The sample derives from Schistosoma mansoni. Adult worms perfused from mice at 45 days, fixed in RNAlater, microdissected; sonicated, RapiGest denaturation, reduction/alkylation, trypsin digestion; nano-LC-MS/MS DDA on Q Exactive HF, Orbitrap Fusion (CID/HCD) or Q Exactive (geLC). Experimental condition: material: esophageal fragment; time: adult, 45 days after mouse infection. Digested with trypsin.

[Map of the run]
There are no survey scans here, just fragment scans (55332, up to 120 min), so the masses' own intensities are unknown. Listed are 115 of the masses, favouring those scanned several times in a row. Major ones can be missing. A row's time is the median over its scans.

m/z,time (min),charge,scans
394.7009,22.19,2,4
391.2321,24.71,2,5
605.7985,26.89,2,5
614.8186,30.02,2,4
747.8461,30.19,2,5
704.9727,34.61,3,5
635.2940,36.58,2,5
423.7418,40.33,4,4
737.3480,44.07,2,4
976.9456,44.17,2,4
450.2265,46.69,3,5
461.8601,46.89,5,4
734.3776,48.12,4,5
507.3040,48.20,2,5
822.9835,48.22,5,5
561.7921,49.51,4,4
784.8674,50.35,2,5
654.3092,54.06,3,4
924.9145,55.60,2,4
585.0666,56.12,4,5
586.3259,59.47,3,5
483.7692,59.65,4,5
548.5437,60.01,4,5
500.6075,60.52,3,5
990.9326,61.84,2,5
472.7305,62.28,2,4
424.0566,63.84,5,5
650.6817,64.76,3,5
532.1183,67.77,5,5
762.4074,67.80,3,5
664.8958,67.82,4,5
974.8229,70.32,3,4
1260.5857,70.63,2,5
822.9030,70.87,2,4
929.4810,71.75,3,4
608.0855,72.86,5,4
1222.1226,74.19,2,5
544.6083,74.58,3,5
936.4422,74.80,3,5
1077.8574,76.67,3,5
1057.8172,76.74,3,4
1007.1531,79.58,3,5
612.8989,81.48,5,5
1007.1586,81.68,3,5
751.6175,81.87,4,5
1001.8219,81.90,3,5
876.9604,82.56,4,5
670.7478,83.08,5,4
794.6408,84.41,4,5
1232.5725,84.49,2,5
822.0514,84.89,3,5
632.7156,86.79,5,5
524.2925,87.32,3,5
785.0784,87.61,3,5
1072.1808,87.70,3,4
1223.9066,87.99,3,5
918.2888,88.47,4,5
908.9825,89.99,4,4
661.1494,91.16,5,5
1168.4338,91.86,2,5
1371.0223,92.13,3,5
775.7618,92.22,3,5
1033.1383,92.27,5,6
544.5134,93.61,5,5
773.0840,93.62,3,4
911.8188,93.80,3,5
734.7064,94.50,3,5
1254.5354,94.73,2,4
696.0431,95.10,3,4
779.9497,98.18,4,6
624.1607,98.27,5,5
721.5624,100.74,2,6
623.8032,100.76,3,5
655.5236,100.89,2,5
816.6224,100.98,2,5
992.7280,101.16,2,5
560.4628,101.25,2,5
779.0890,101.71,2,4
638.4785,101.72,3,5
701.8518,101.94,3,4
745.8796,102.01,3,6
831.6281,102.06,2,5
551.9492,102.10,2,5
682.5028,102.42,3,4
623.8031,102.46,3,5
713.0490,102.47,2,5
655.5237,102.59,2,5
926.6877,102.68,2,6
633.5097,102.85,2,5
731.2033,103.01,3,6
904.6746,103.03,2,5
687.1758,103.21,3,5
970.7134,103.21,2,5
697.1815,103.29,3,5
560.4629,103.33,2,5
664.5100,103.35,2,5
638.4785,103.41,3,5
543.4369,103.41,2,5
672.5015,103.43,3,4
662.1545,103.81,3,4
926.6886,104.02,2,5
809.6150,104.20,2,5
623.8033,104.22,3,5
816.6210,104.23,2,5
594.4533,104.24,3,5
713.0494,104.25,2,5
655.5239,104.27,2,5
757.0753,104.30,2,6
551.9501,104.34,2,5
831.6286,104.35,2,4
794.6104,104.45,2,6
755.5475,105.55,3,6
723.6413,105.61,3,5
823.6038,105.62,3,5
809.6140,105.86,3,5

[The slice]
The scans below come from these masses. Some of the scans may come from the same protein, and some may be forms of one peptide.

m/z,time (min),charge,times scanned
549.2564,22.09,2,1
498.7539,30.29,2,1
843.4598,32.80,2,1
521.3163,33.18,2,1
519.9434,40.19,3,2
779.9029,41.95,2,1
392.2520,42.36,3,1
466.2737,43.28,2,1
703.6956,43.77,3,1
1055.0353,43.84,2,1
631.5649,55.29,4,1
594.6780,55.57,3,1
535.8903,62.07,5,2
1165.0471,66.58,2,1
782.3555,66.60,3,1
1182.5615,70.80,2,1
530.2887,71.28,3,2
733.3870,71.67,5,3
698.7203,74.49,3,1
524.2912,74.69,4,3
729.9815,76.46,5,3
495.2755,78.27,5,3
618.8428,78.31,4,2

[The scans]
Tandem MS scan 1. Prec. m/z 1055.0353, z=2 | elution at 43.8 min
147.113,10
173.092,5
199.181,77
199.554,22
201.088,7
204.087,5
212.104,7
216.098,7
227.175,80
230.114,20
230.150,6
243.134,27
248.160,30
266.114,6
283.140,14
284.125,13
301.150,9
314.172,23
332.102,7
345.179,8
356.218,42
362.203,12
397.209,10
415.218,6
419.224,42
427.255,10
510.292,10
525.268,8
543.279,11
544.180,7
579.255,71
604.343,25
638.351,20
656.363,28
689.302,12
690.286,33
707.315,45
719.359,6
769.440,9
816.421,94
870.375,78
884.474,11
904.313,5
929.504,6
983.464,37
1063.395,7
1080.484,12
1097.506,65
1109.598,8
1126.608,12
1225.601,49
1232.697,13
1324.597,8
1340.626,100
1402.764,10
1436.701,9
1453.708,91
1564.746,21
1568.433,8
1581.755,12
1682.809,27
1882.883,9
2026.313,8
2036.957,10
Ion assignments:
| m/z | ion |
|---|---|
| 147.11 | y1+ |
| 248.16 | y2+ |
| 362.20 | y3+ |
| 419.22 | y4+ |
| 579.26 | y5+ |
| 707.32 | y6+ |
| 870.38 | y7+ |
| 983.46 | y8+ |
| 1097.51 | y9+ |
| 1225.60 | y10+ |
| 1340.63 | y11+ |
| 1453.71 | y12+ |
| 1581.76 | y13+ |
| 1682.81 | y14+ |
| 1882.88 | y16+ |
| 227.18 | b2+ |
| 356.22 | b3+ |
| 427.26 | b4+ |
| 656.36 | b6+ |
| 769.44 | b7+ |
| 884.47 | b8+ |
| 1126.61 | b10+ |
| 1402.76 | b12+ |
| 230.15 | y2-H2O+ |
| 345.18 | y3-NH3+ |
| 689.30 | y6-H2O+ |
| 690.29 | y6-NH3+ |
| 1080.48 | y9-NH3+ |
| 1564.75 | y13-NH3+ |
| 510.29 | b5-H2O+ |
| 638.35 | b6-H2O+ |
| 199.18 | a2+ |
| 173.09 | internal AT |
| 201.09 | internal EA |
| 212.10 | internal TQ-H2O |
| 216.10 | internal NT |
| 230.11 | internal TQ |
| 243.13 | internal LE |
| 283.14 | internal ATQ-H2O |
| 301.15 | internal ATQ |
| 314.17 | internal LEA |
| 332.10 | internal C[Carbamidomethyl]GN |
| 415.22 | internal LEAT |
What it could be:
1. ILEATQLDKNLYQC[Carbamidomethyl]GNTK (99%)
Protein: Paramyosin (A0A3Q0KIP4)

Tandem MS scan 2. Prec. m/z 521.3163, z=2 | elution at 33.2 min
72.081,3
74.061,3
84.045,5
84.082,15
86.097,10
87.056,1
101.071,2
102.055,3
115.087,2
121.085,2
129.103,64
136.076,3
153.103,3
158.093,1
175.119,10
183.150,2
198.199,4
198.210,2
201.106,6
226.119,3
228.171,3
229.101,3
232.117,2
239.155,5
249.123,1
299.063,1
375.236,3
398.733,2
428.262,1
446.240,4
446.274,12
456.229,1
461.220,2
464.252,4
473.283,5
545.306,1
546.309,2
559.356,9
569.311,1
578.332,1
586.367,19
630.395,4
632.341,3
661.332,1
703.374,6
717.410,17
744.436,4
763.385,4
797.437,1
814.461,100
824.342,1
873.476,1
Ion assignments:
| m/z | ion |
|---|---|
| 175.12 | y1+ |
| 473.28 | y4+ |
| 586.37 | y5+ |
| 717.41 | y6+ |
| 814.46 | y7+ |
| 228.17 | b2+ |
| 158.09 | y1-NH3+ |
| 797.44 | y7-NH3+ |
| 201.11 | internal PM-CO |
| 229.10 | internal PM |
| 456.23 | internal PMLN |
| 569.31 | internal PMLNI |
| 72.08 | V immonium |
| 84.08 | K-NH3 immonium |
| 86.10 | L/I immonium |
| 87.06 | N immonium |
What it could be:
1. VKPMLNIAR (99%)
Protein: Paramyosin (A0A3Q0KIP4)
Probable second peptide in the scan: KAYTPQENALATVR, 3+, precursor 521.28. Ions: y3+ 375.24, y4+ 446.27, b4+ 464.25, y5+ 559.36, y6+ 630.40, y7+ 744.44, y8+ 873.48

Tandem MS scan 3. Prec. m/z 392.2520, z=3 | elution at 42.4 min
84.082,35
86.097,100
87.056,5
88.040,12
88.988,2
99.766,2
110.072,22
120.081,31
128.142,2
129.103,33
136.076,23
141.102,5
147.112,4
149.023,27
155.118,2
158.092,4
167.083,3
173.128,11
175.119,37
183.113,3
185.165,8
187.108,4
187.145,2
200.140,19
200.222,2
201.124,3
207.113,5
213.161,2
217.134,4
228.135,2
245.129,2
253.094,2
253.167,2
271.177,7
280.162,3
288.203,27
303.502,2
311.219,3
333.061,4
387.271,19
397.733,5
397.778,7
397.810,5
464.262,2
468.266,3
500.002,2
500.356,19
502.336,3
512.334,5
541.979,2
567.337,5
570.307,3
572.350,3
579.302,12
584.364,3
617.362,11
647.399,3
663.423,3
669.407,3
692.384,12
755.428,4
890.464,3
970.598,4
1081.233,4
Ion assignments:
| m/z | ion |
|---|---|
| 175.12 | y1+ |
| 288.20 | y2+ |
| 387.27 | y3+ |
| 500.36 | y4+ |
| 663.42 | y5+ |
| 228.14 | b2+ |
| 512.33 | b4+ |
| 158.09 | y1-NH3+ |
| 271.18 | y2-NH3+ |
| 87.06 | a1+ |
| 200.14 | a2+ |
| 185.17 | internal LV-CO |
| 213.16 | internal LV |
| 84.08 | K-NH3 immonium |
| 86.10 | L/I immonium |
| 136.08 | Y immonium |
What it could be:
1. NIRKYLVLR (99%)
Protein: Paramyosin (A0A3Q0KIP4)
Probable second peptide in the scan: LRDHGLLAKPTHDTIIR, 5+, precursor 392.03. Ions: y4+ 502.34, b5+ 579.30, y5+ 617.36, b6+ 692.38

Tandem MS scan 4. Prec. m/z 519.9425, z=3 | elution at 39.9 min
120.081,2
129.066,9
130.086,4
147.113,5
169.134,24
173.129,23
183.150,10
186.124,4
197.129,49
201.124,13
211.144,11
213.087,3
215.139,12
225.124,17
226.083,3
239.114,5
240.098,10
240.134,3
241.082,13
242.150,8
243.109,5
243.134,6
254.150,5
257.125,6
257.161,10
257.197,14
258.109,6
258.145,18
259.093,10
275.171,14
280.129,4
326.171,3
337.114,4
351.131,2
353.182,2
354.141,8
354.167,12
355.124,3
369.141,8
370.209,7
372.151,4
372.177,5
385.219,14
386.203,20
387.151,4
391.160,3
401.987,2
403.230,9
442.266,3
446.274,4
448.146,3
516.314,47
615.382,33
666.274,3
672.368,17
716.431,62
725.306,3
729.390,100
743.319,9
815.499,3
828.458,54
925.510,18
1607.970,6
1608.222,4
Ion assignments:
| m/z | ion |
|---|---|
| 147.11 | y1+ |
| 275.17 | y2+ |
| 403.23 | y3+ |
| 516.31 | y4+ |
| 615.38 | y5+ |
| 716.43 | y6+ |
| 815.50 | y7+ |
| 243.13 | b2+ |
| 372.18 | b3+ |
| 743.32 | b6+ |
| 130.09 | y1-NH3+ |
| 257.16 | y2-H2O+ |
| 258.15 | y2-NH3+ |
| 385.22 | y3-H2O+ |
| 386.20 | y3-NH3+ |
| 225.12 | b2-H2O+ |
| 354.17 | b3-H2O+ |
| 725.31 | b6-H2O+ |
| 215.14 | a2+ |
| 354.14 | internal EQN-H2O |
| 369.14 | internal EEQ-H2O |
| 370.21 | internal LQQ |
| 372.15 | internal EQN |
| 387.15 | internal EEQ |
| 442.27 | internal TVLQ |
What it could be:
1. ELEEQNVTVLQQK (99%)
Protein: Paramyosin (A0A3Q0KIP4)

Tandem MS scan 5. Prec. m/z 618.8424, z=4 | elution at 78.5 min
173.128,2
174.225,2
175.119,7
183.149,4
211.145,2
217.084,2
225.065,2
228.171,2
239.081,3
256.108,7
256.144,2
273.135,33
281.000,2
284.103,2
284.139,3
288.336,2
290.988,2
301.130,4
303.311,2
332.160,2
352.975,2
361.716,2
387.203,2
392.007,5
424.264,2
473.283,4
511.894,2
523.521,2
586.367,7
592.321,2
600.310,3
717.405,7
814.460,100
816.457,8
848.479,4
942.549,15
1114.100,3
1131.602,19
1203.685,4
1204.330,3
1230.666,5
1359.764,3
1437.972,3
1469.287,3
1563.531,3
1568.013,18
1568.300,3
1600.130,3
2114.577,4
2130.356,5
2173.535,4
Against scan 2, the neutral mass is about 1430.72 Da heavier. Recurring here: that scan's y1+, y4+, y5+, y6+ and y7+.
Ion assignments:
| m/z | ion |
|---|---|
| 175.12 | y1+ |
| 473.28 | y4+ |
| 586.37 | y5+ |
| 717.41 | y6+ |
| 814.46 | y7+ |
| 942.55 | y8+ |
| 424.26 | y11+++ |
| 301.13 | b2+ |
| 1114.10 | b17++ |
| 284.10 | b2-NH3+ |
| 273.14 | a2+ |
| 228.17 | internal KV |
| 256.14 | internal WP-CO |
| 284.14 | internal WP |
What it could be:
1. NWPWWRLYTKVKPMLNIAR (99%)
Protein: Paramyosin (A0A3Q0KIP4)

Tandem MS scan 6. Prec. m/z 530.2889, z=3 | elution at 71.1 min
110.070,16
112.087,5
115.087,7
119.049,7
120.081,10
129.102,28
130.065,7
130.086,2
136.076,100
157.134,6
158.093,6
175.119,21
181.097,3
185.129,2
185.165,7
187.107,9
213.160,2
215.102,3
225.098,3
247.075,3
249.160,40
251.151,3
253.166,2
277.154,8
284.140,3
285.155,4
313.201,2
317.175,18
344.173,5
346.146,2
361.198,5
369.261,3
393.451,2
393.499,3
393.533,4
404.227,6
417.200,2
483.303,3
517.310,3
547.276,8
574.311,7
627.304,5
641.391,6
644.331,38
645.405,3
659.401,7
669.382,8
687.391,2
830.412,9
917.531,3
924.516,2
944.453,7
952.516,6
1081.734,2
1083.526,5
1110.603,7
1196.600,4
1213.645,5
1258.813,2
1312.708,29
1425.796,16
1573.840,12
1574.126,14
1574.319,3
Ion assignments:
| m/z | ion |
|---|---|
| 175.12 | y1+ |
| 361.20 | y2+ |
| 547.28 | y3+ |
| 644.33 | y4+ |
| 830.41 | y5+ |
| 944.45 | y6+ |
| 1213.65 | y8+ |
| 1312.71 | y9+ |
| 1425.80 | y10+ |
| 277.15 | b2+ |
| 645.41 | b5+ |
| 158.09 | y1-NH3+ |
| 344.17 | y2-NH3+ |
| 627.30 | y4-NH3+ |
| 1083.53 | y7-NH3+ |
| 1196.60 | y8-NH3+ |
| 249.16 | a2+ |
| 185.17 | internal LV-CO |
| 213.16 | internal LV |
| 284.14 | internal WP |
| 369.26 | internal VLR |
| 483.30 | internal VLRN |
| 112.09 | R-NH3 immonium |
| 136.08 | Y immonium |
What it could be:
1. YLVLRNWPWWR (99%)
Protein: Paramyosin (A0A3Q0KIP4)

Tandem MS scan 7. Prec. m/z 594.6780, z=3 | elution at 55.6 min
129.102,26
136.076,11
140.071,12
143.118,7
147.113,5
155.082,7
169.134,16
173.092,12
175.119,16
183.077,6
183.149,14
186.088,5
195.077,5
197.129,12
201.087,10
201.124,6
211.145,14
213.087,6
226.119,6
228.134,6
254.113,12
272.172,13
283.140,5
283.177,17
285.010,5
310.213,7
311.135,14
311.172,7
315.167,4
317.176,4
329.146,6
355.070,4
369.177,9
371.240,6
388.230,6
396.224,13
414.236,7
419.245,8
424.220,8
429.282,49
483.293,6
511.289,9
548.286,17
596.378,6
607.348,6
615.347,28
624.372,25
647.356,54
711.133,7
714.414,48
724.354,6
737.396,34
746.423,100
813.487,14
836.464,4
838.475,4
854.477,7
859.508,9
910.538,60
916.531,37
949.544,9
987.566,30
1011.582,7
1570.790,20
Ion assignments:
| m/z | ion |
|---|---|
| 147.11 | y1+ |
| 429.28 | y4+ |
| 615.35 | y6+ |
| 714.41 | y7+ |
| 813.49 | y8+ |
| 910.54 | y9+ |
| 1011.58 | y10+ |
| 211.15 | b2+ |
| 310.21 | b3+ |
| 511.29 | b5+ |
| 624.37 | b6+ |
| 129.10 | y1-H2O+ |
| 607.35 | b6-NH3+ |
| 854.48 | b8-H2O+ |
| 183.15 | a2+ |
| 483.29 | a5+ |
| 596.38 | a6+ |
| 283.18 | internal PGK |
| 315.17 | internal SNL |
| 414.24 | internal LVSN |
What it could be:
1. PLVSNLFTPVVGEPGKK (99%)
Protein: Paramyosin (A0A3Q0KIP4)

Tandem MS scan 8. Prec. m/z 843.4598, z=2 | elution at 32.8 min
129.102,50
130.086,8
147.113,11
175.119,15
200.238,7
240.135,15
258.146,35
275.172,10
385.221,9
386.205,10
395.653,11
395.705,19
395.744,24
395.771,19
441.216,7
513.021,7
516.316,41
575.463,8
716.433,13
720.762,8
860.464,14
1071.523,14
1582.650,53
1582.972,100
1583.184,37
Compared with scan 4, the neutral mass is about 128.10 Da heavier. The peaks in common include that scan's y1+, y2+, y4+ and y6+.
Ion assignments:
| m/z | ion |
|---|---|
| 147.11 | y1+ |
| 275.17 | y2+ |
| 516.32 | y4+ |
| 716.43 | y6+ |
| 258.15 | b2+ |
| 129.10 | y1-H2O+ |
| 130.09 | y1-NH3+ |
| 385.22 | y3-H2O+ |
| 386.21 | y3-NH3+ |
| 240.14 | b2-H2O+ |
What it could be:
1. KELEEQNVTVLQQK (90%)
Protein: Paramyosin (A0A3Q0KIP4)

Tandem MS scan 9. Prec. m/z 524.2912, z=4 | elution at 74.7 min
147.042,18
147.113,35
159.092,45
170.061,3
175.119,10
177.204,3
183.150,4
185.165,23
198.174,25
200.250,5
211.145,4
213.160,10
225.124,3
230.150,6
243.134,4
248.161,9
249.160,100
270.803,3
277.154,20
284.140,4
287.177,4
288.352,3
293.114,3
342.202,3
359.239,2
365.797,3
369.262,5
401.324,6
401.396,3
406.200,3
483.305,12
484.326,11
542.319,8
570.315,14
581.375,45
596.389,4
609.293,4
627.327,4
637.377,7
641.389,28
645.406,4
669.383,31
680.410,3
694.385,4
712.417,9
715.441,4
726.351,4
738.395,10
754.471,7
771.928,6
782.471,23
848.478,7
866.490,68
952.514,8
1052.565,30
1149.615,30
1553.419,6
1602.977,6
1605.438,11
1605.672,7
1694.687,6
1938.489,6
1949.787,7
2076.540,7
Against scan 6, this peptide measures about 505.29 Da heavier. The peaks in common include that scan's b2+ and b5+. Shifted by that mass: that scan's y1+ to 680.41 (y5+ here), y2+ to 866.49 (y6+ here), y3+ to 1052.57 (y7+ here), y4+ to 1149.62 (y8+ here).
Ion assignments:
| m/z | ion |
|---|---|
| 147.11 | y1+ |
| 248.16 | y2+ |
| 680.41 | y5+ |
| 866.49 | y6+ |
| 1052.57 | y7+ |
| 1149.62 | y8+ |
| 277.15 | b2+ |
| 645.41 | b5+ |
| 230.15 | y2-H2O+ |
| 848.48 | y6-H2O+ |
| 249.16 | a2+ |
| 185.17 | internal LV-CO |
| 213.16 | internal LV |
| 284.14 | internal WP |
| 369.26 | internal VLR |
| 483.31 | internal VLRN |
| 570.32 | internal LRNW |
| 159.09 | W immonium |
What it could be:
1. YLVLRNWPWWRLYTK (99%)
Protein: Paramyosin (A0A3Q0KIP4)

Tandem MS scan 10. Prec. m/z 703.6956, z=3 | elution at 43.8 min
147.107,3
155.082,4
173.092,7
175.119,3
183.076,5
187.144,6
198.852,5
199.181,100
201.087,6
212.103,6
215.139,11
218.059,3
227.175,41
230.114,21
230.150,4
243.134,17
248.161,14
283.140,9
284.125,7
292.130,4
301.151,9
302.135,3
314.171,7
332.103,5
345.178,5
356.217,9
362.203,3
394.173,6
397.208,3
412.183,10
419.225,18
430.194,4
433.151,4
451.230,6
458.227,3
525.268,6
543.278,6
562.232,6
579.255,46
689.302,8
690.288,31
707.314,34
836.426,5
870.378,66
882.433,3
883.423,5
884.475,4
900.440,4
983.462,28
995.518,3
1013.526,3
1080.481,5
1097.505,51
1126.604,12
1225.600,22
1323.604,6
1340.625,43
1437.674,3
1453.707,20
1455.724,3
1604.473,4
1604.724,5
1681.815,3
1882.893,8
Same neutral mass as scan 1, in a different charge state and at about the same time. Shared peaks include that scan's y6+, y7+, y8+, y9+, y10+, y11+, y12+ and y16+.
Ion assignments:
| m/z | ion |
|---|---|
| 248.16 | y2+ |
| 362.20 | y3+ |
| 419.23 | y4+ |
| 579.26 | y5+ |
| 707.31 | y6+ |
| 870.38 | y7+ |
| 983.46 | y8+ |
| 1097.51 | y9+ |
| 1225.60 | y10+ |
| 1340.63 | y11+ |
| 1453.71 | y12+ |
| 1882.89 | y16+ |
| 227.18 | b2+ |
| 356.22 | b3+ |
| 884.48 | b8+ |
| 1126.60 | b10+ |
| 230.15 | y2-H2O+ |
| 345.18 | y3-NH3+ |
| 173.09 | y3-NH3++ |
| 562.23 | y5-NH3+ |
| 689.30 | y6-H2O+ |
| 690.29 | y6-NH3+ |
| 1080.48 | y9-NH3+ |
| 1323.60 | y11-NH3+ |
| 199.18 | a2+ |
| 183.08 | internal EA-H2O |
| 201.09 | internal EA |
| 212.10 | internal TQ-H2O |
| 215.14 | internal LE-CO |
| 218.06 | internal C[Carbamidomethyl]G |
| 230.11 | internal TQ |
| 243.13 | internal LE |
| 283.14 | internal ATQ-H2O |
| 284.13 | internal EAT-H2O |
| 292.13 | internal YQ |
| 301.15 | internal ATQ |
| 302.14 | internal EAT |
| 314.17 | internal LEA |
| 332.10 | internal C[Carbamidomethyl]GN |
| 430.19 | internal EATQ |
| 433.15 | internal C[Carbamidomethyl]GNT |
| 458.23 | internal TQLD |
What it could be:
1. ILEATQLDKNLYQC[Carbamidomethyl]GNTK (99%)
Protein: Paramyosin (A0A3Q0KIP4)

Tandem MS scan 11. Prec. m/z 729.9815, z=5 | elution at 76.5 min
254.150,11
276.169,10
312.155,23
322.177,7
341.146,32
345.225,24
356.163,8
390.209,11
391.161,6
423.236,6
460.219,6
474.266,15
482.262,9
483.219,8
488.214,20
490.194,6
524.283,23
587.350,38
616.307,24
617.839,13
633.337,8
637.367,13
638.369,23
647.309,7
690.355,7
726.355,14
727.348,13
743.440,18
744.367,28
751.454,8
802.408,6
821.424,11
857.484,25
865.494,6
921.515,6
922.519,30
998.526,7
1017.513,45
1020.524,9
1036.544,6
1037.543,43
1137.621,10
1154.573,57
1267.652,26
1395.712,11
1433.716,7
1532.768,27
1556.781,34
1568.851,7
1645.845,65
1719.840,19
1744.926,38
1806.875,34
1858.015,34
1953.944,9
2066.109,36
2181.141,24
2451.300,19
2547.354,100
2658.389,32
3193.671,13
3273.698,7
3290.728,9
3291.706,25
Ion assignments:
| m/z | ion |
|---|---|
| 345.23 | y3+ |
| 474.27 | y4+ |
| 587.35 | y5+ |
| 743.44 | y7+ |
| 857.48 | y8+ |
| 1017.51 | y9+ |
| 1154.57 | y10+ |
| 1267.65 | y11+ |
| 1395.71 | y12+ |
| 1532.77 | y13+ |
| 1645.85 | y14+ |
| 1744.93 | y15+ |
| 1858.02 | y16+ |
| 2066.11 | y18+ |
| 2181.14 | y19+ |
| 2547.35 | y23+ |
| 3193.67 | y28+ |
| 3290.73 | y29+ |
| 356.16 | b3+ |
| 1020.52 | b27+++ |
| 2658.39 | y24-NH3+ |
| 3273.70 | y29-NH3+ |
| 254.15 | internal PGV |
| 276.17 | internal FK |
| 341.15 | internal PNE |
| 391.16 | internal NEF |
| 482.26 | internal PGVID |
| 488.21 | internal PNEF |
| 616.31 | internal PNEFK |
| 744.37 | internal PNEFKQ |
| 3291.71 | y29+ 13C |
What it could be:
1. C[Pyro-carbamidomethyl]IVPNEFKQPGVIDAHLVLHQLHC[Carbamidomethyl]NGVLEGIR (70%)
Protein: Paramyosin (A0A3Q0KIP4), if the peptide is right

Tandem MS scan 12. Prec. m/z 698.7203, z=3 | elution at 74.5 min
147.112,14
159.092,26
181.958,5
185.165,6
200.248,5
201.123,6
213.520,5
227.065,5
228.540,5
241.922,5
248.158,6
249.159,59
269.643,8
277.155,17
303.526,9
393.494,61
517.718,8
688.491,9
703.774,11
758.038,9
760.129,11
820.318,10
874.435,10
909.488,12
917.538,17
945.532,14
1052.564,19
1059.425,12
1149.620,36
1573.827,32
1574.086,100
Same neutral mass as scan 9, in a different charge state and at about the same time. Recurring here: that scan's b2+, y1+, y2+, y7+ and y8+.
Ion assignments:
| m/z | ion |
|---|---|
| 147.11 | y1+ |
| 248.16 | y2+ |
| 1052.56 | y7+ |
| 1149.62 | y8+ |
| 909.49 | y13++ |
| 277.16 | b2+ |
| 945.53 | b7+ |
| 249.16 | a2+ |
| 917.54 | a7+ |
| 159.09 | W immonium |
What it could be:
1. YLVLRNWPWWRLYTK (90%)
Protein: Paramyosin (A0A3Q0KIP4)

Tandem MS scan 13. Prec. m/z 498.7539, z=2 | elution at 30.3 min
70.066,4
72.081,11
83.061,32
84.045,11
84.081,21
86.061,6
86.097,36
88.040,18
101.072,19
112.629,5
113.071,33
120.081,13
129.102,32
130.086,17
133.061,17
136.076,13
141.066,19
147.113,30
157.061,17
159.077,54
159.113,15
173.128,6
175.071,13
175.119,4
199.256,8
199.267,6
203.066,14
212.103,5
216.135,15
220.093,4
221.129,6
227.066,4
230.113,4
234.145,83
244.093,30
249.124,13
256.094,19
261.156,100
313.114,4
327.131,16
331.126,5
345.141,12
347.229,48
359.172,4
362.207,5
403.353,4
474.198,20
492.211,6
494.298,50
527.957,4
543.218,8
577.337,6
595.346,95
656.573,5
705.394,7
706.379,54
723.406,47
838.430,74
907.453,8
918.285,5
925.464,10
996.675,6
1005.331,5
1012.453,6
Ion assignments:
| m/z | ion |
|---|---|
| 147.11 | y1+ |
| 234.15 | y2+ |
| 347.23 | y3+ |
| 494.30 | y4+ |
| 595.35 | y5+ |
| 723.41 | y6+ |
| 362.21 | y6++ |
| 838.43 | y7+ |
| 925.46 | y8+ |
| 159.08 | b2+ |
| 129.10 | y1-H2O+ |
| 130.09 | y1-NH3+ |
| 216.14 | y2-H2O+ |
| 577.34 | y5-H2O+ |
| 705.39 | y6-H2O+ |
| 706.38 | y6-NH3+ |
| 907.45 | y8-H2O+ |
| 141.07 | b2-H2O+ |
| 256.09 | b3-H2O+ |
| 175.07 | internal SD-CO |
| 203.07 | internal SD |
| 212.10 | internal QT-H2O |
| 221.13 | internal TF-CO |
| 230.11 | internal QT |
| 244.09 | internal DQ |
| 249.12 | internal TF |
| 313.11 | internal SDQ-H2O |
| 327.13 | internal DQT-H2O |
| 331.13 | internal SDQ |
| 345.14 | internal DQT |
| 492.21 | internal DQTF |
| 84.05 | Q-NH3 immonium |
| 84.08 | K-NH3 immonium |
| 86.10 | L/I immonium |
| 88.04 | D immonium |
| 101.07 | Q immonium |
| 120.08 | F immonium |
What it could be:
1. ASDQTFLSK (99%)
Protein: Paramyosin (A0A3Q0KIP4)

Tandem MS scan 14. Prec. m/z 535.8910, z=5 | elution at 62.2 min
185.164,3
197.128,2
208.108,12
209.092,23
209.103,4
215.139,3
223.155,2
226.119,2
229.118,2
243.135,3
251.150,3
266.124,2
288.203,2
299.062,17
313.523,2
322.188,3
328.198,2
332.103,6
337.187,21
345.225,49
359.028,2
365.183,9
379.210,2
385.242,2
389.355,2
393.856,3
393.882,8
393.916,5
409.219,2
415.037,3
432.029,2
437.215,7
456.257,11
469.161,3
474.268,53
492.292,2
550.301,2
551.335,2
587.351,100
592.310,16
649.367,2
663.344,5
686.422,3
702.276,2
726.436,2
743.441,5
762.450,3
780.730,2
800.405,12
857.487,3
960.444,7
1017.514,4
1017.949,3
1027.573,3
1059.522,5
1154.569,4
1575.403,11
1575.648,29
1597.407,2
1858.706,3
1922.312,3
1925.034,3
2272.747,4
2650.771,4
Ion assignments:
| m/z | ion |
|---|---|
| 288.20 | y2+ |
| 345.23 | y3+ |
| 474.27 | y4+ |
| 587.35 | y5+ |
| 686.42 | y6+ |
| 743.44 | y7+ |
| 857.49 | y8+ |
| 1017.51 | y9+ |
| 1154.57 | y10+ |
| 226.12 | b2+ |
| 328.20 | y3-NH3+ |
| 456.26 | y4-H2O+ |
| 208.11 | b2-H2O+ |
| 209.09 | b2-NH3+ |
| 365.18 | b4-NH3+ |
| 592.31 | b6-H2O+ |
| 663.34 | b7-H2O+ |
| 800.41 | b8-H2O+ |
| 209.10 | internal AH |
| 215.14 | internal LE-CO |
| 223.16 | internal HL-CO |
| 229.12 | internal ID |
| 243.14 | internal LE |
| 251.15 | internal HL |
| 266.12 | internal HQ |
| 322.19 | internal AHL |
| 332.10 | internal C[Carbamidomethyl]NG |
| 379.21 | internal LHQ |
| 437.22 | internal IDAH |
| 469.16 | internal HC[Carbamidomethyl]NG |
| 492.29 | internal LHQL |
What it could be:
1. QPGVIDAHLVLHQLHC[Carbamidomethyl]NGVLEGIR (90%)
Protein: Paramyosin (A0A3Q0KIP4)

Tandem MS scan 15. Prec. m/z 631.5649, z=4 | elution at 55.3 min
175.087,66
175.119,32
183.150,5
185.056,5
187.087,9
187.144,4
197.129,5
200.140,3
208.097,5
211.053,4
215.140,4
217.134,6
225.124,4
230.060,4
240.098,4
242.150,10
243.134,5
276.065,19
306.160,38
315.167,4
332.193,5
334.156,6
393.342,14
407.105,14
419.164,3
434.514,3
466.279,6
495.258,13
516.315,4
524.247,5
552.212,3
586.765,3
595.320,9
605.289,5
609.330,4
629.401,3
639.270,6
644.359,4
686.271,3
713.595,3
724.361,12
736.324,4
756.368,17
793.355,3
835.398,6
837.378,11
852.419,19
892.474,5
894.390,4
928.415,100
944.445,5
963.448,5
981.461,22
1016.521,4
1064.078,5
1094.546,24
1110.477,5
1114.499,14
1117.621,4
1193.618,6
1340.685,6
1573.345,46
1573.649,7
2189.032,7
Ion assignments:
| m/z | ion |
|---|---|
| 175.12 | y1+ |
| 466.28 | y3+ |
| 595.32 | y4+ |
| 724.36 | y5+ |
| 852.42 | y6+ |
| 981.46 | y7+ |
| 1094.55 | y8+ |
| 1193.62 | y9+ |
| 1340.69 | y10+ |
| 242.15 | b2+ |
| 835.40 | y6-NH3+ |
| 963.45 | y7-H2O+ |
| 225.12 | b2-NH3+ |
What it could be:
1. LQQFFNHHMFVLEQEEYKR (99%)
Protein: Paramyosin (A0A3Q0KIP4)
Probable second peptide in the scan: FWGDNFYNAK, 2+, precursor 631.29. Ions: y3+ 332.19, b2+ 334.16, y4+ 495.26, y6+ 756.37, y8+ 928.42, y9+ 1114.50

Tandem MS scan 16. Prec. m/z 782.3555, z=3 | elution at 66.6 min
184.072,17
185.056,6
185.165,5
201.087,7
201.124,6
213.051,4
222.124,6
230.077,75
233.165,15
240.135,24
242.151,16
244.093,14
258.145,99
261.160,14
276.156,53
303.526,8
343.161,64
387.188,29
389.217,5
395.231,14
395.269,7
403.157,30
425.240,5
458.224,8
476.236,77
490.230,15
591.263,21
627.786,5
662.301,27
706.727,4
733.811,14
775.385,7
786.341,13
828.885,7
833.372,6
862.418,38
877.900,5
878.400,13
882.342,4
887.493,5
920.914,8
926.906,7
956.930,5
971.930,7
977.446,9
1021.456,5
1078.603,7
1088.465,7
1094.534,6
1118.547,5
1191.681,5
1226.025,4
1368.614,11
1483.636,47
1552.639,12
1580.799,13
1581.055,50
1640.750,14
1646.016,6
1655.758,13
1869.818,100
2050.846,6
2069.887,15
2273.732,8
Ion assignments:
| m/z | ion |
|---|---|
| 276.16 | y2+ |
| 476.24 | y4+ |
| 591.26 | y5+ |
| 662.30 | y6+ |
| 775.39 | y7+ |
| 862.42 | y8+ |
| 977.45 | y9+ |
| 230.08 | b2+ |
| 343.16 | b3+ |
| 490.23 | b4+ |
| 1368.61 | b11+ |
| 1483.64 | b12+ |
| 1869.82 | b16+ |
| 2069.89 | b18+ |
| 258.15 | y2-H2O+ |
| 387.19 | y3-H2O+ |
| 458.22 | y4-H2O+ |
| 213.05 | b2-NH3+ |
| 201.09 | internal AE |
| 201.12 | internal SL |
| 233.17 | internal LF-CO |
| 242.15 | internal LQ |
| 244.09 | internal QD |
| 261.16 | internal LF |
| 389.22 | internal FLQ |
What it could be:
1. NDLFLQLQTEQDSLADAEEK with a calcium ion in place of two protons (+37.947 Da) (unlocalised) (90%)
Protein: Paramyosin (A0A3Q0KIP4)

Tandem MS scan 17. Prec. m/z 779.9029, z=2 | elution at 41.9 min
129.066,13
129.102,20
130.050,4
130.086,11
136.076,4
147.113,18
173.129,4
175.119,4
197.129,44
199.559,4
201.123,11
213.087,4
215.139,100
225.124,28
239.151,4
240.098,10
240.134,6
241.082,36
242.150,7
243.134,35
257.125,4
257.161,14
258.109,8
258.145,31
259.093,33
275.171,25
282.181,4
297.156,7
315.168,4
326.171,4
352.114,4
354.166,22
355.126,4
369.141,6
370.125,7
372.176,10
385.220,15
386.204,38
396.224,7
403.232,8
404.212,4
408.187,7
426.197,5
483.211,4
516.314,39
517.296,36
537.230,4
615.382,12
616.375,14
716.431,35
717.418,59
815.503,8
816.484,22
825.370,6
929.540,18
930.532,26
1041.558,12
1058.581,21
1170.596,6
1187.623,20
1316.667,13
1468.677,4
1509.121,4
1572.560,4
Relative to scan 4, this peptide measures about 0.99 Da heavier. Recurring here: that scan's b3+, y1+, y2+, y3+, y4+, y5+, y6+ and y7+.
Ion assignments:
| m/z | ion |
|---|---|
| 147.11 | y1+ |
| 275.17 | y2+ |
| 403.23 | y3+ |
| 516.31 | y4+ |
| 615.38 | y5+ |
| 716.43 | y6+ |
| 815.50 | y7+ |
| 930.53 | y8+ |
| 1058.58 | y9+ |
| 1187.62 | y10+ |
| 1316.67 | y11+ |
| 243.13 | b2+ |
| 372.18 | b3+ |
| 129.10 | y1-H2O+ |
| 130.09 | y1-NH3+ |
| 257.16 | y2-H2O+ |
| 258.15 | y2-NH3+ |
| 385.22 | y3-H2O+ |
| 386.20 | y3-NH3+ |
| 1041.56 | y9-NH3+ |
| 1170.60 | y10-NH3+ |
| 225.12 | b2-H2O+ |
| 354.17 | b3-H2O+ |
| 483.21 | b4-H2O+ |
| 825.37 | b7-H2O+ |
| 215.14 | a2+ |
| 173.13 | internal VT-CO |
| 201.12 | internal VT |
| 240.10 | internal EQ-H2O |
| 241.08 | internal EE-H2O |
| 242.15 | internal LQ |
| 257.13 | internal QQ |
| 258.11 | internal EQ |
| 259.09 | internal EE |
What it could be:
1. ELEEQN[Deamidated]VTVLQQK (85%)
2. ELEEQ[Deamidated]NVTVLQQK (15%)
The peaks do not settle the modification site.
Protein: Paramyosin (A0A3Q0KIP4)

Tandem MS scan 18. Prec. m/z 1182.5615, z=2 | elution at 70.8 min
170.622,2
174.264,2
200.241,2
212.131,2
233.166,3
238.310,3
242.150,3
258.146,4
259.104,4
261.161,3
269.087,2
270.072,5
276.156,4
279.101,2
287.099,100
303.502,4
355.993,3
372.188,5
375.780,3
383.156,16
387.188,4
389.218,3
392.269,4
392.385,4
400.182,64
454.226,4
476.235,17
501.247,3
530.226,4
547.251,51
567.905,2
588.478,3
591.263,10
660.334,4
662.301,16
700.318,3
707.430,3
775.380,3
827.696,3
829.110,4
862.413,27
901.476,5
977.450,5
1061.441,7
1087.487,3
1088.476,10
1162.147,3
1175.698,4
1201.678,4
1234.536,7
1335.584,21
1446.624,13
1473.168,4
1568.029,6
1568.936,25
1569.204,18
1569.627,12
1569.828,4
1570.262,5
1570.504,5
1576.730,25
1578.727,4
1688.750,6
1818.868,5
Against scan 16, this peptide measures about 19.06 Da heavier. The peaks in common include scan 16's y2+, y4+, y5+, y6+, y7+, y8+ and y9+.
Ion assignments:
| m/z | ion |
|---|---|
| 276.16 | y2+ |
| 476.24 | y4+ |
| 591.26 | y5+ |
| 662.30 | y6+ |
| 775.38 | y7+ |
| 862.41 | y8+ |
| 977.45 | y9+ |
| 1234.54 | y11+ |
| 1335.58 | y12+ |
| 1576.73 | y14+ |
| 287.10 | b2+ |
| 400.18 | b3+ |
| 547.25 | b4+ |
| 660.33 | b5+ |
| 901.48 | b7+ |
| 258.15 | y2-H2O+ |
| 387.19 | y3-H2O+ |
| 1087.49 | y10-H2O+ |
| 1088.48 | y10-NH3+ |
| 1446.62 | y13-NH3+ |
| 269.09 | b2-H2O+ |
| 270.07 | b2-NH3+ |
| 383.16 | b3-NH3+ |
| 530.23 | b4-NH3+ |
| 259.10 | a2+ |
| 372.19 | a3+ |
| 233.17 | internal LF-CO |
| 242.15 | internal LQ |
| 261.16 | internal LF |
| 389.22 | internal FLQ |
What it could be:
1. [Carbamidomethyl]-NDLFLQLQTEQDSLADAEEK (75%)
Protein: Paramyosin (A0A3Q0KIP4), if the peptide is right

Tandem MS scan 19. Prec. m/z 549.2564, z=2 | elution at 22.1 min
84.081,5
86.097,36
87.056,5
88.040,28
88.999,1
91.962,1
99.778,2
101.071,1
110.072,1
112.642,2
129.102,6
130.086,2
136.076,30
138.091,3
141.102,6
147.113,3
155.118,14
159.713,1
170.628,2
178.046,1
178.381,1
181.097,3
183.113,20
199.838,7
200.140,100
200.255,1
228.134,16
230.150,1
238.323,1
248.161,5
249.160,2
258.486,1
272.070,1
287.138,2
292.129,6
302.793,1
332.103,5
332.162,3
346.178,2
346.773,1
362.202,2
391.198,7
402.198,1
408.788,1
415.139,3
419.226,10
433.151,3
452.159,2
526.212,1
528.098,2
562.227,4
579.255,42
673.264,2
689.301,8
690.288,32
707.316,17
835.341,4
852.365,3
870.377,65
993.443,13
Relative to scan 1, this peptide measures about 1011.56 Da lighter. Shared peaks include scan 1's y1+, y2+, y3+, y4+, y5+, y6+ and y7+. Moved by the same mass: scan 1's b12+ to 391.20 (b3+ here).
Ion assignments:
| m/z | ion |
|---|---|
| 147.11 | y1+ |
| 248.16 | y2+ |
| 362.20 | y3+ |
| 419.23 | y4+ |
| 579.26 | y5+ |
| 707.32 | y6+ |
| 870.38 | y7+ |
| 228.13 | b2+ |
| 391.20 | b3+ |
| 129.10 | y1-H2O+ |
| 130.09 | y1-NH3+ |
| 230.15 | y2-H2O+ |
| 402.20 | y4-NH3+ |
| 562.23 | y5-NH3+ |
| 689.30 | y6-H2O+ |
| 690.29 | y6-NH3+ |
| 852.37 | y7-H2O+ |
| 87.06 | a1+ |
| 200.14 | a2+ |
| 292.13 | internal YQ |
| 332.10 | internal C[Carbamidomethyl]GN |
| 433.15 | internal C[Carbamidomethyl]GNT |
| 452.16 | internal YQC[Carbamidomethyl] |
| 84.08 | K-NH3 immonium |
| 86.10 | L/I immonium |
| 101.07 | Q immonium |
| 136.08 | Y immonium |
What it could be:
1. NLYQC[Carbamidomethyl]GNTK (99%)
Protein: Paramyosin (A0A3Q0KIP4)

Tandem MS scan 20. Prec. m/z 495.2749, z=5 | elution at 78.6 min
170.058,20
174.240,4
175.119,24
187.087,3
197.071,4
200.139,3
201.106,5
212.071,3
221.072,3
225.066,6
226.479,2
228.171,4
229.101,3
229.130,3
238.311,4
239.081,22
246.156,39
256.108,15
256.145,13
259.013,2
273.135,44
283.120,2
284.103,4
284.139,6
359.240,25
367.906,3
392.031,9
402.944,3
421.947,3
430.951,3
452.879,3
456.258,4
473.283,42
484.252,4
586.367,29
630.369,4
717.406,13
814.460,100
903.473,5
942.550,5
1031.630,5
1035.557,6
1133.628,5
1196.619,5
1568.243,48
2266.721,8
The same neutral mass as scan 5, in a different charge state and at about the same time. Recurring here: that scan's y1+, y4+, y5+, y6+, y7+ and y8+.
Ion assignments:
| m/z | ion |
|---|---|
| 175.12 | y1+ |
| 246.16 | y2+ |
| 359.24 | y3+ |
| 473.28 | y4+ |
| 586.37 | y5+ |
| 717.41 | y6+ |
| 814.46 | y7+ |
| 942.55 | y8+ |
| 630.37 | y15+++ |
| 229.13 | y2-NH3+ |
| 456.26 | y4-NH3+ |
| 283.12 | b2-H2O+ |
| 284.10 | b2-NH3+ |
| 273.14 | a2+ |
| 201.11 | internal PM-CO |
| 228.17 | internal KV |
| 229.10 | internal PM |
| 256.15 | internal WP-CO |
| 284.14 | internal WP |
What it could be:
1. NWPWWRLYTKVKPMLNIAR (99%)
Protein: Paramyosin (A0A3Q0KIP4)

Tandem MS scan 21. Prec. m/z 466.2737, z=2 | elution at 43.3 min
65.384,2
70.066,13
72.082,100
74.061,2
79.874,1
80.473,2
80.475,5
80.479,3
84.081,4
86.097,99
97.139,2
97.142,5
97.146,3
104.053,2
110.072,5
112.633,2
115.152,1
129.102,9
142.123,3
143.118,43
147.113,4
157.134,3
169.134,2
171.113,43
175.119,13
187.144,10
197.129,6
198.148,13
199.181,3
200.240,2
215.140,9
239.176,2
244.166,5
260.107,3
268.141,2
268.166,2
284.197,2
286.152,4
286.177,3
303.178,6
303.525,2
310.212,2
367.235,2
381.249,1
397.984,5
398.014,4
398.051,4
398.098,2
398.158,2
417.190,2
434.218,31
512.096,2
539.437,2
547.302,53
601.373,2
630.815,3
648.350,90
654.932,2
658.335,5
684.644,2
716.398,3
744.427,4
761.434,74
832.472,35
Ion assignments:
| m/z | ion |
|---|---|
| 175.12 | y1+ |
| 303.18 | y2+ |
| 434.22 | y3+ |
| 547.30 | y4+ |
| 648.35 | y5+ |
| 761.43 | y6+ |
| 832.47 | y7+ |
| 171.11 | b2+ |
| 284.20 | b3+ |
| 286.15 | y2-NH3+ |
| 417.19 | y3-NH3+ |
| 367.24 | b4-H2O+ |
| 143.12 | a2+ |
| 187.14 | internal LT-CO |
| 197.13 | internal LT-H2O |
| 215.14 | internal LT |
| 260.11 | internal MQ |
| 268.17 | internal ALT-H2O |
| 286.18 | internal ALT |
| 72.08 | V immonium |
| 74.06 | T immonium |
| 86.10 | L/I immonium |
| 104.05 | M immonium |
What it could be:
1. VALTLMQR (99%)
Protein: Paramyosin (A0A3Q0KIP4)

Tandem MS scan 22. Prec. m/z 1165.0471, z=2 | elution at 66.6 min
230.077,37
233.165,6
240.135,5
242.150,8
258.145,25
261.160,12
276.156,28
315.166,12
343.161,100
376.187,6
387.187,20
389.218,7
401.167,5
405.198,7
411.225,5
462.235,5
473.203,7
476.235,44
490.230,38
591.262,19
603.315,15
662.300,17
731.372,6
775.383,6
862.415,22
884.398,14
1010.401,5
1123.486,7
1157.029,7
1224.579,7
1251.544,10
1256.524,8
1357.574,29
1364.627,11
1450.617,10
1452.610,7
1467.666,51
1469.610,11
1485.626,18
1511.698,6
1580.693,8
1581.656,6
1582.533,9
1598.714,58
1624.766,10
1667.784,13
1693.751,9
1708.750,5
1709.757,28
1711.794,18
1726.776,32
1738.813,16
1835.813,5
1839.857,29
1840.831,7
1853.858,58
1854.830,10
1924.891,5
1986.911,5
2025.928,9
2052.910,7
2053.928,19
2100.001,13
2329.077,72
Compared with scan 16, the neutral mass is about 15.97 Da lighter. The peaks in common include scan 16's b3+, b4+, y2+, y4+, y5+, y6+, y7+ and y8+. Moved by the same mass: scan 16's b12+ to 1467.67, b16+ to 1853.86, b18+ to 2053.93.
Ion assignments:
| m/z | ion |
|---|---|
| 276.16 | y2+ |
| 405.20 | y3+ |
| 476.24 | y4+ |
| 591.26 | y5+ |
| 662.30 | y6+ |
| 775.38 | y7+ |
| 862.42 | y8+ |
| 1256.52 | y11+ |
| 1357.57 | y12+ |
| 1485.63 | y13+ |
| 1598.71 | y14+ |
| 1726.78 | y15+ |
| 1839.86 | y16+ |
| 1986.91 | y17+ |
| 2100.00 | y18+ |
| 230.08 | b2+ |
| 343.16 | b3+ |
| 490.23 | b4+ |
| 603.32 | b5+ |
| 731.37 | b6+ |
| 1467.67 | b12+ |
| 1667.78 | b14+ |
| 1738.81 | b15+ |
| 1853.86 | b16+ |
| 1924.89 | b17+ |
| 2053.93 | b18+ |
| 258.15 | y2-H2O+ |
| 387.19 | y3-H2O+ |
| 1580.69 | y14-H2O+ |
| 1708.75 | y15-H2O+ |
| 1709.76 | y15-NH3+ |
| 473.20 | b4-NH3+ |
| 315.17 | a3+ |
| 462.24 | a4+ |
| 2025.93 | a18+ |
| 2329.08 | precursor+ |
| 233.17 | internal LF-CO |
| 242.15 | internal LQ |
| 261.16 | internal LF |
| 376.19 | internal DLF |
| 389.22 | internal FLQ |
What it could be:
1. NDLFLQLQTEQDSLADAEEK and a sodium ion in place of a proton (+21.982 Da), position not fixed by the fragments (90%)
Protein: Paramyosin (A0A3Q0KIP4)

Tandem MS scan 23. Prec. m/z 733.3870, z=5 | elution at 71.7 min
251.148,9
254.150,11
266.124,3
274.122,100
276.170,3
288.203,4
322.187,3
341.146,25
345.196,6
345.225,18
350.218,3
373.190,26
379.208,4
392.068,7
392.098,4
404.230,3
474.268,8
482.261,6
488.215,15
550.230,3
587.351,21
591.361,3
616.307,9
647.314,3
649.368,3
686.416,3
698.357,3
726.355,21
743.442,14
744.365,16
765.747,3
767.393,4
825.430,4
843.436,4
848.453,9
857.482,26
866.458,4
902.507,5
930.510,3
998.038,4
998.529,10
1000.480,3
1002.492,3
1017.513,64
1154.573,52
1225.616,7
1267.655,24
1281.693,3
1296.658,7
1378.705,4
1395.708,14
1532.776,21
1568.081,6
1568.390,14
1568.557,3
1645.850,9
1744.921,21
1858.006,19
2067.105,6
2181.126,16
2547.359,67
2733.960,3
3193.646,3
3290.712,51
Relative to scan 14, the neutral mass is about 987.48 Da heavier. Shared peaks include scan 14's y3+, y4+, y5+, y6+, y7+, y8+, y9+ and y10+.
Ion assignments:
| m/z | ion |
|---|---|
| 288.20 | y2+ |
| 345.23 | y3+ |
| 474.27 | y4+ |
| 587.35 | y5+ |
| 686.42 | y6+ |
| 743.44 | y7+ |
| 857.48 | y8+ |
| 1017.51 | y9+ |
| 1154.57 | y10+ |
| 1267.66 | y11+ |
| 1395.71 | y12+ |
| 698.36 | y12++ |
| 1532.78 | y13+ |
| 1645.85 | y14+ |
| 1744.92 | y15+ |
| 1858.01 | y16+ |
| 998.04 | y17++ |
| 2181.13 | y19+ |
| 2547.36 | y23+ |
| 3193.65 | y28+ |
| 3290.71 | y29+ |
| 274.12 | b2+ |
| 373.19 | b3+ |
| 1000.48 | y9-NH3+ |
| 345.20 | a3+ |
| 251.15 | internal HL |
| 254.15 | internal PGV |
| 266.12 | internal HQ |
| 276.17 | internal FK |
| 322.19 | internal AHL |
| 341.15 | internal PNE |
| 350.22 | internal HLV |
| 379.21 | internal LHQ |
| 404.23 | internal FKQ |
| 482.26 | internal PGVID |
| 488.22 | internal PNEF |
| 616.31 | internal PNEFK |
| 744.37 | internal PNEFKQ |
What it could be:
1. C[Carbamidomethyl]IVPNEFKQPGVIDAHLVLHQLHC[Carbamidomethyl]NGVLEGIR (99%)
Protein: Paramyosin (A0A3Q0KIP4)

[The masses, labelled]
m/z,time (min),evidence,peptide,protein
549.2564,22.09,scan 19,NLYQC[Carbamidomethyl]GNTK,Paramyosin (A0A3Q0KIP4)
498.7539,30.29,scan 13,ASDQTFLSK,Paramyosin (A0A3Q0KIP4)
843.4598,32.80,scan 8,KELEEQNVTVLQQK,Paramyosin (A0A3Q0KIP4)
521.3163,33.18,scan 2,VKPMLNIAR,Paramyosin (A0A3Q0KIP4)
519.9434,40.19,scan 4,ELEEQNVTVLQQK,Paramyosin (A0A3Q0KIP4)
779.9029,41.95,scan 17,ELEEQN[Deamidated]VTVLQQK (site uncertain),Paramyosin (A0A3Q0KIP4)
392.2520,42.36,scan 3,NIRKYLVLR,Paramyosin (A0A3Q0KIP4)
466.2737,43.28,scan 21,VALTLMQR,Paramyosin (A0A3Q0KIP4)
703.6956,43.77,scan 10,ILEATQLDKNLYQC[Carbamidomethyl]GNTK,Paramyosin (A0A3Q0KIP4)
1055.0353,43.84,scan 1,ILEATQLDKNLYQC[Carbamidomethyl]GNTK,Paramyosin (A0A3Q0KIP4)
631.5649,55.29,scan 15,LQQFFNHHMFVLEQEEYKR,Paramyosin (A0A3Q0KIP4)
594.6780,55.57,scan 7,PLVSNLFTPVVGEPGKK,Paramyosin (A0A3Q0KIP4)
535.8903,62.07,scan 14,QPGVIDAHLVLHQLHC[Carbamidomethyl]NGVLEGIR,Paramyosin (A0A3Q0KIP4)
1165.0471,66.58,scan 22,"NDLFLQLQTEQDSLADAEEK plus a sodium ion in place of a proton (+21.982 Da), site not determined",Paramyosin (A0A3Q0KIP4)
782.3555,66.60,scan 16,NDLFLQLQTEQDSLADAEEK with a calcium ion in place of two protons (+37.947 Da); the site is not settled,Paramyosin (A0A3Q0KIP4)
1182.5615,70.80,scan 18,[Carbamidomethyl]-NDLFLQLQTEQDSLADAEEK (uncertain),"Paramyosin (A0A3Q0KIP4), if the peptide is right"
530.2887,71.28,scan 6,YLVLRNWPWWR,Paramyosin (A0A3Q0KIP4)
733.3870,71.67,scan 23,C[Carbamidomethyl]IVPNEFKQPGVIDAHLVLHQLHC[Carbamidomethyl]NGVLEGIR,Paramyosin (A0A3Q0KIP4)
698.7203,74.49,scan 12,YLVLRNWPWWRLYTK,Paramyosin (A0A3Q0KIP4)
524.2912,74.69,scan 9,YLVLRNWPWWRLYTK,Paramyosin (A0A3Q0KIP4)
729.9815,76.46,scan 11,C[Pyro-carbamidomethyl]IVPNEFKQPGVIDAHLVLHQLHC[Carbamidomethyl]NGVLEGIR (uncertain),"Paramyosin (A0A3Q0KIP4), if the peptide is right"
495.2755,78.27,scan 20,NWPWWRLYTKVKPMLNIAR,Paramyosin (A0A3Q0KIP4)
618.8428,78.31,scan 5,NWPWWRLYTKVKPMLNIAR,Paramyosin (A0A3Q0KIP4)

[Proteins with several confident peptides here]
- Scans 1, 2, 3, 4, 5, 6, 7, 8, 9, 10, 12, 13, 14, 15, 16, 17, 19, 20, 21, 22 and 23: 16 peptides of Paramyosin (A0A3Q0KIP4). These scans cover residues 478-496, 536-544, 609-625, 659-690, 731-748, 795-830 and 857-890 of its 1946 residues. Scans 11 and 18 may belong here too.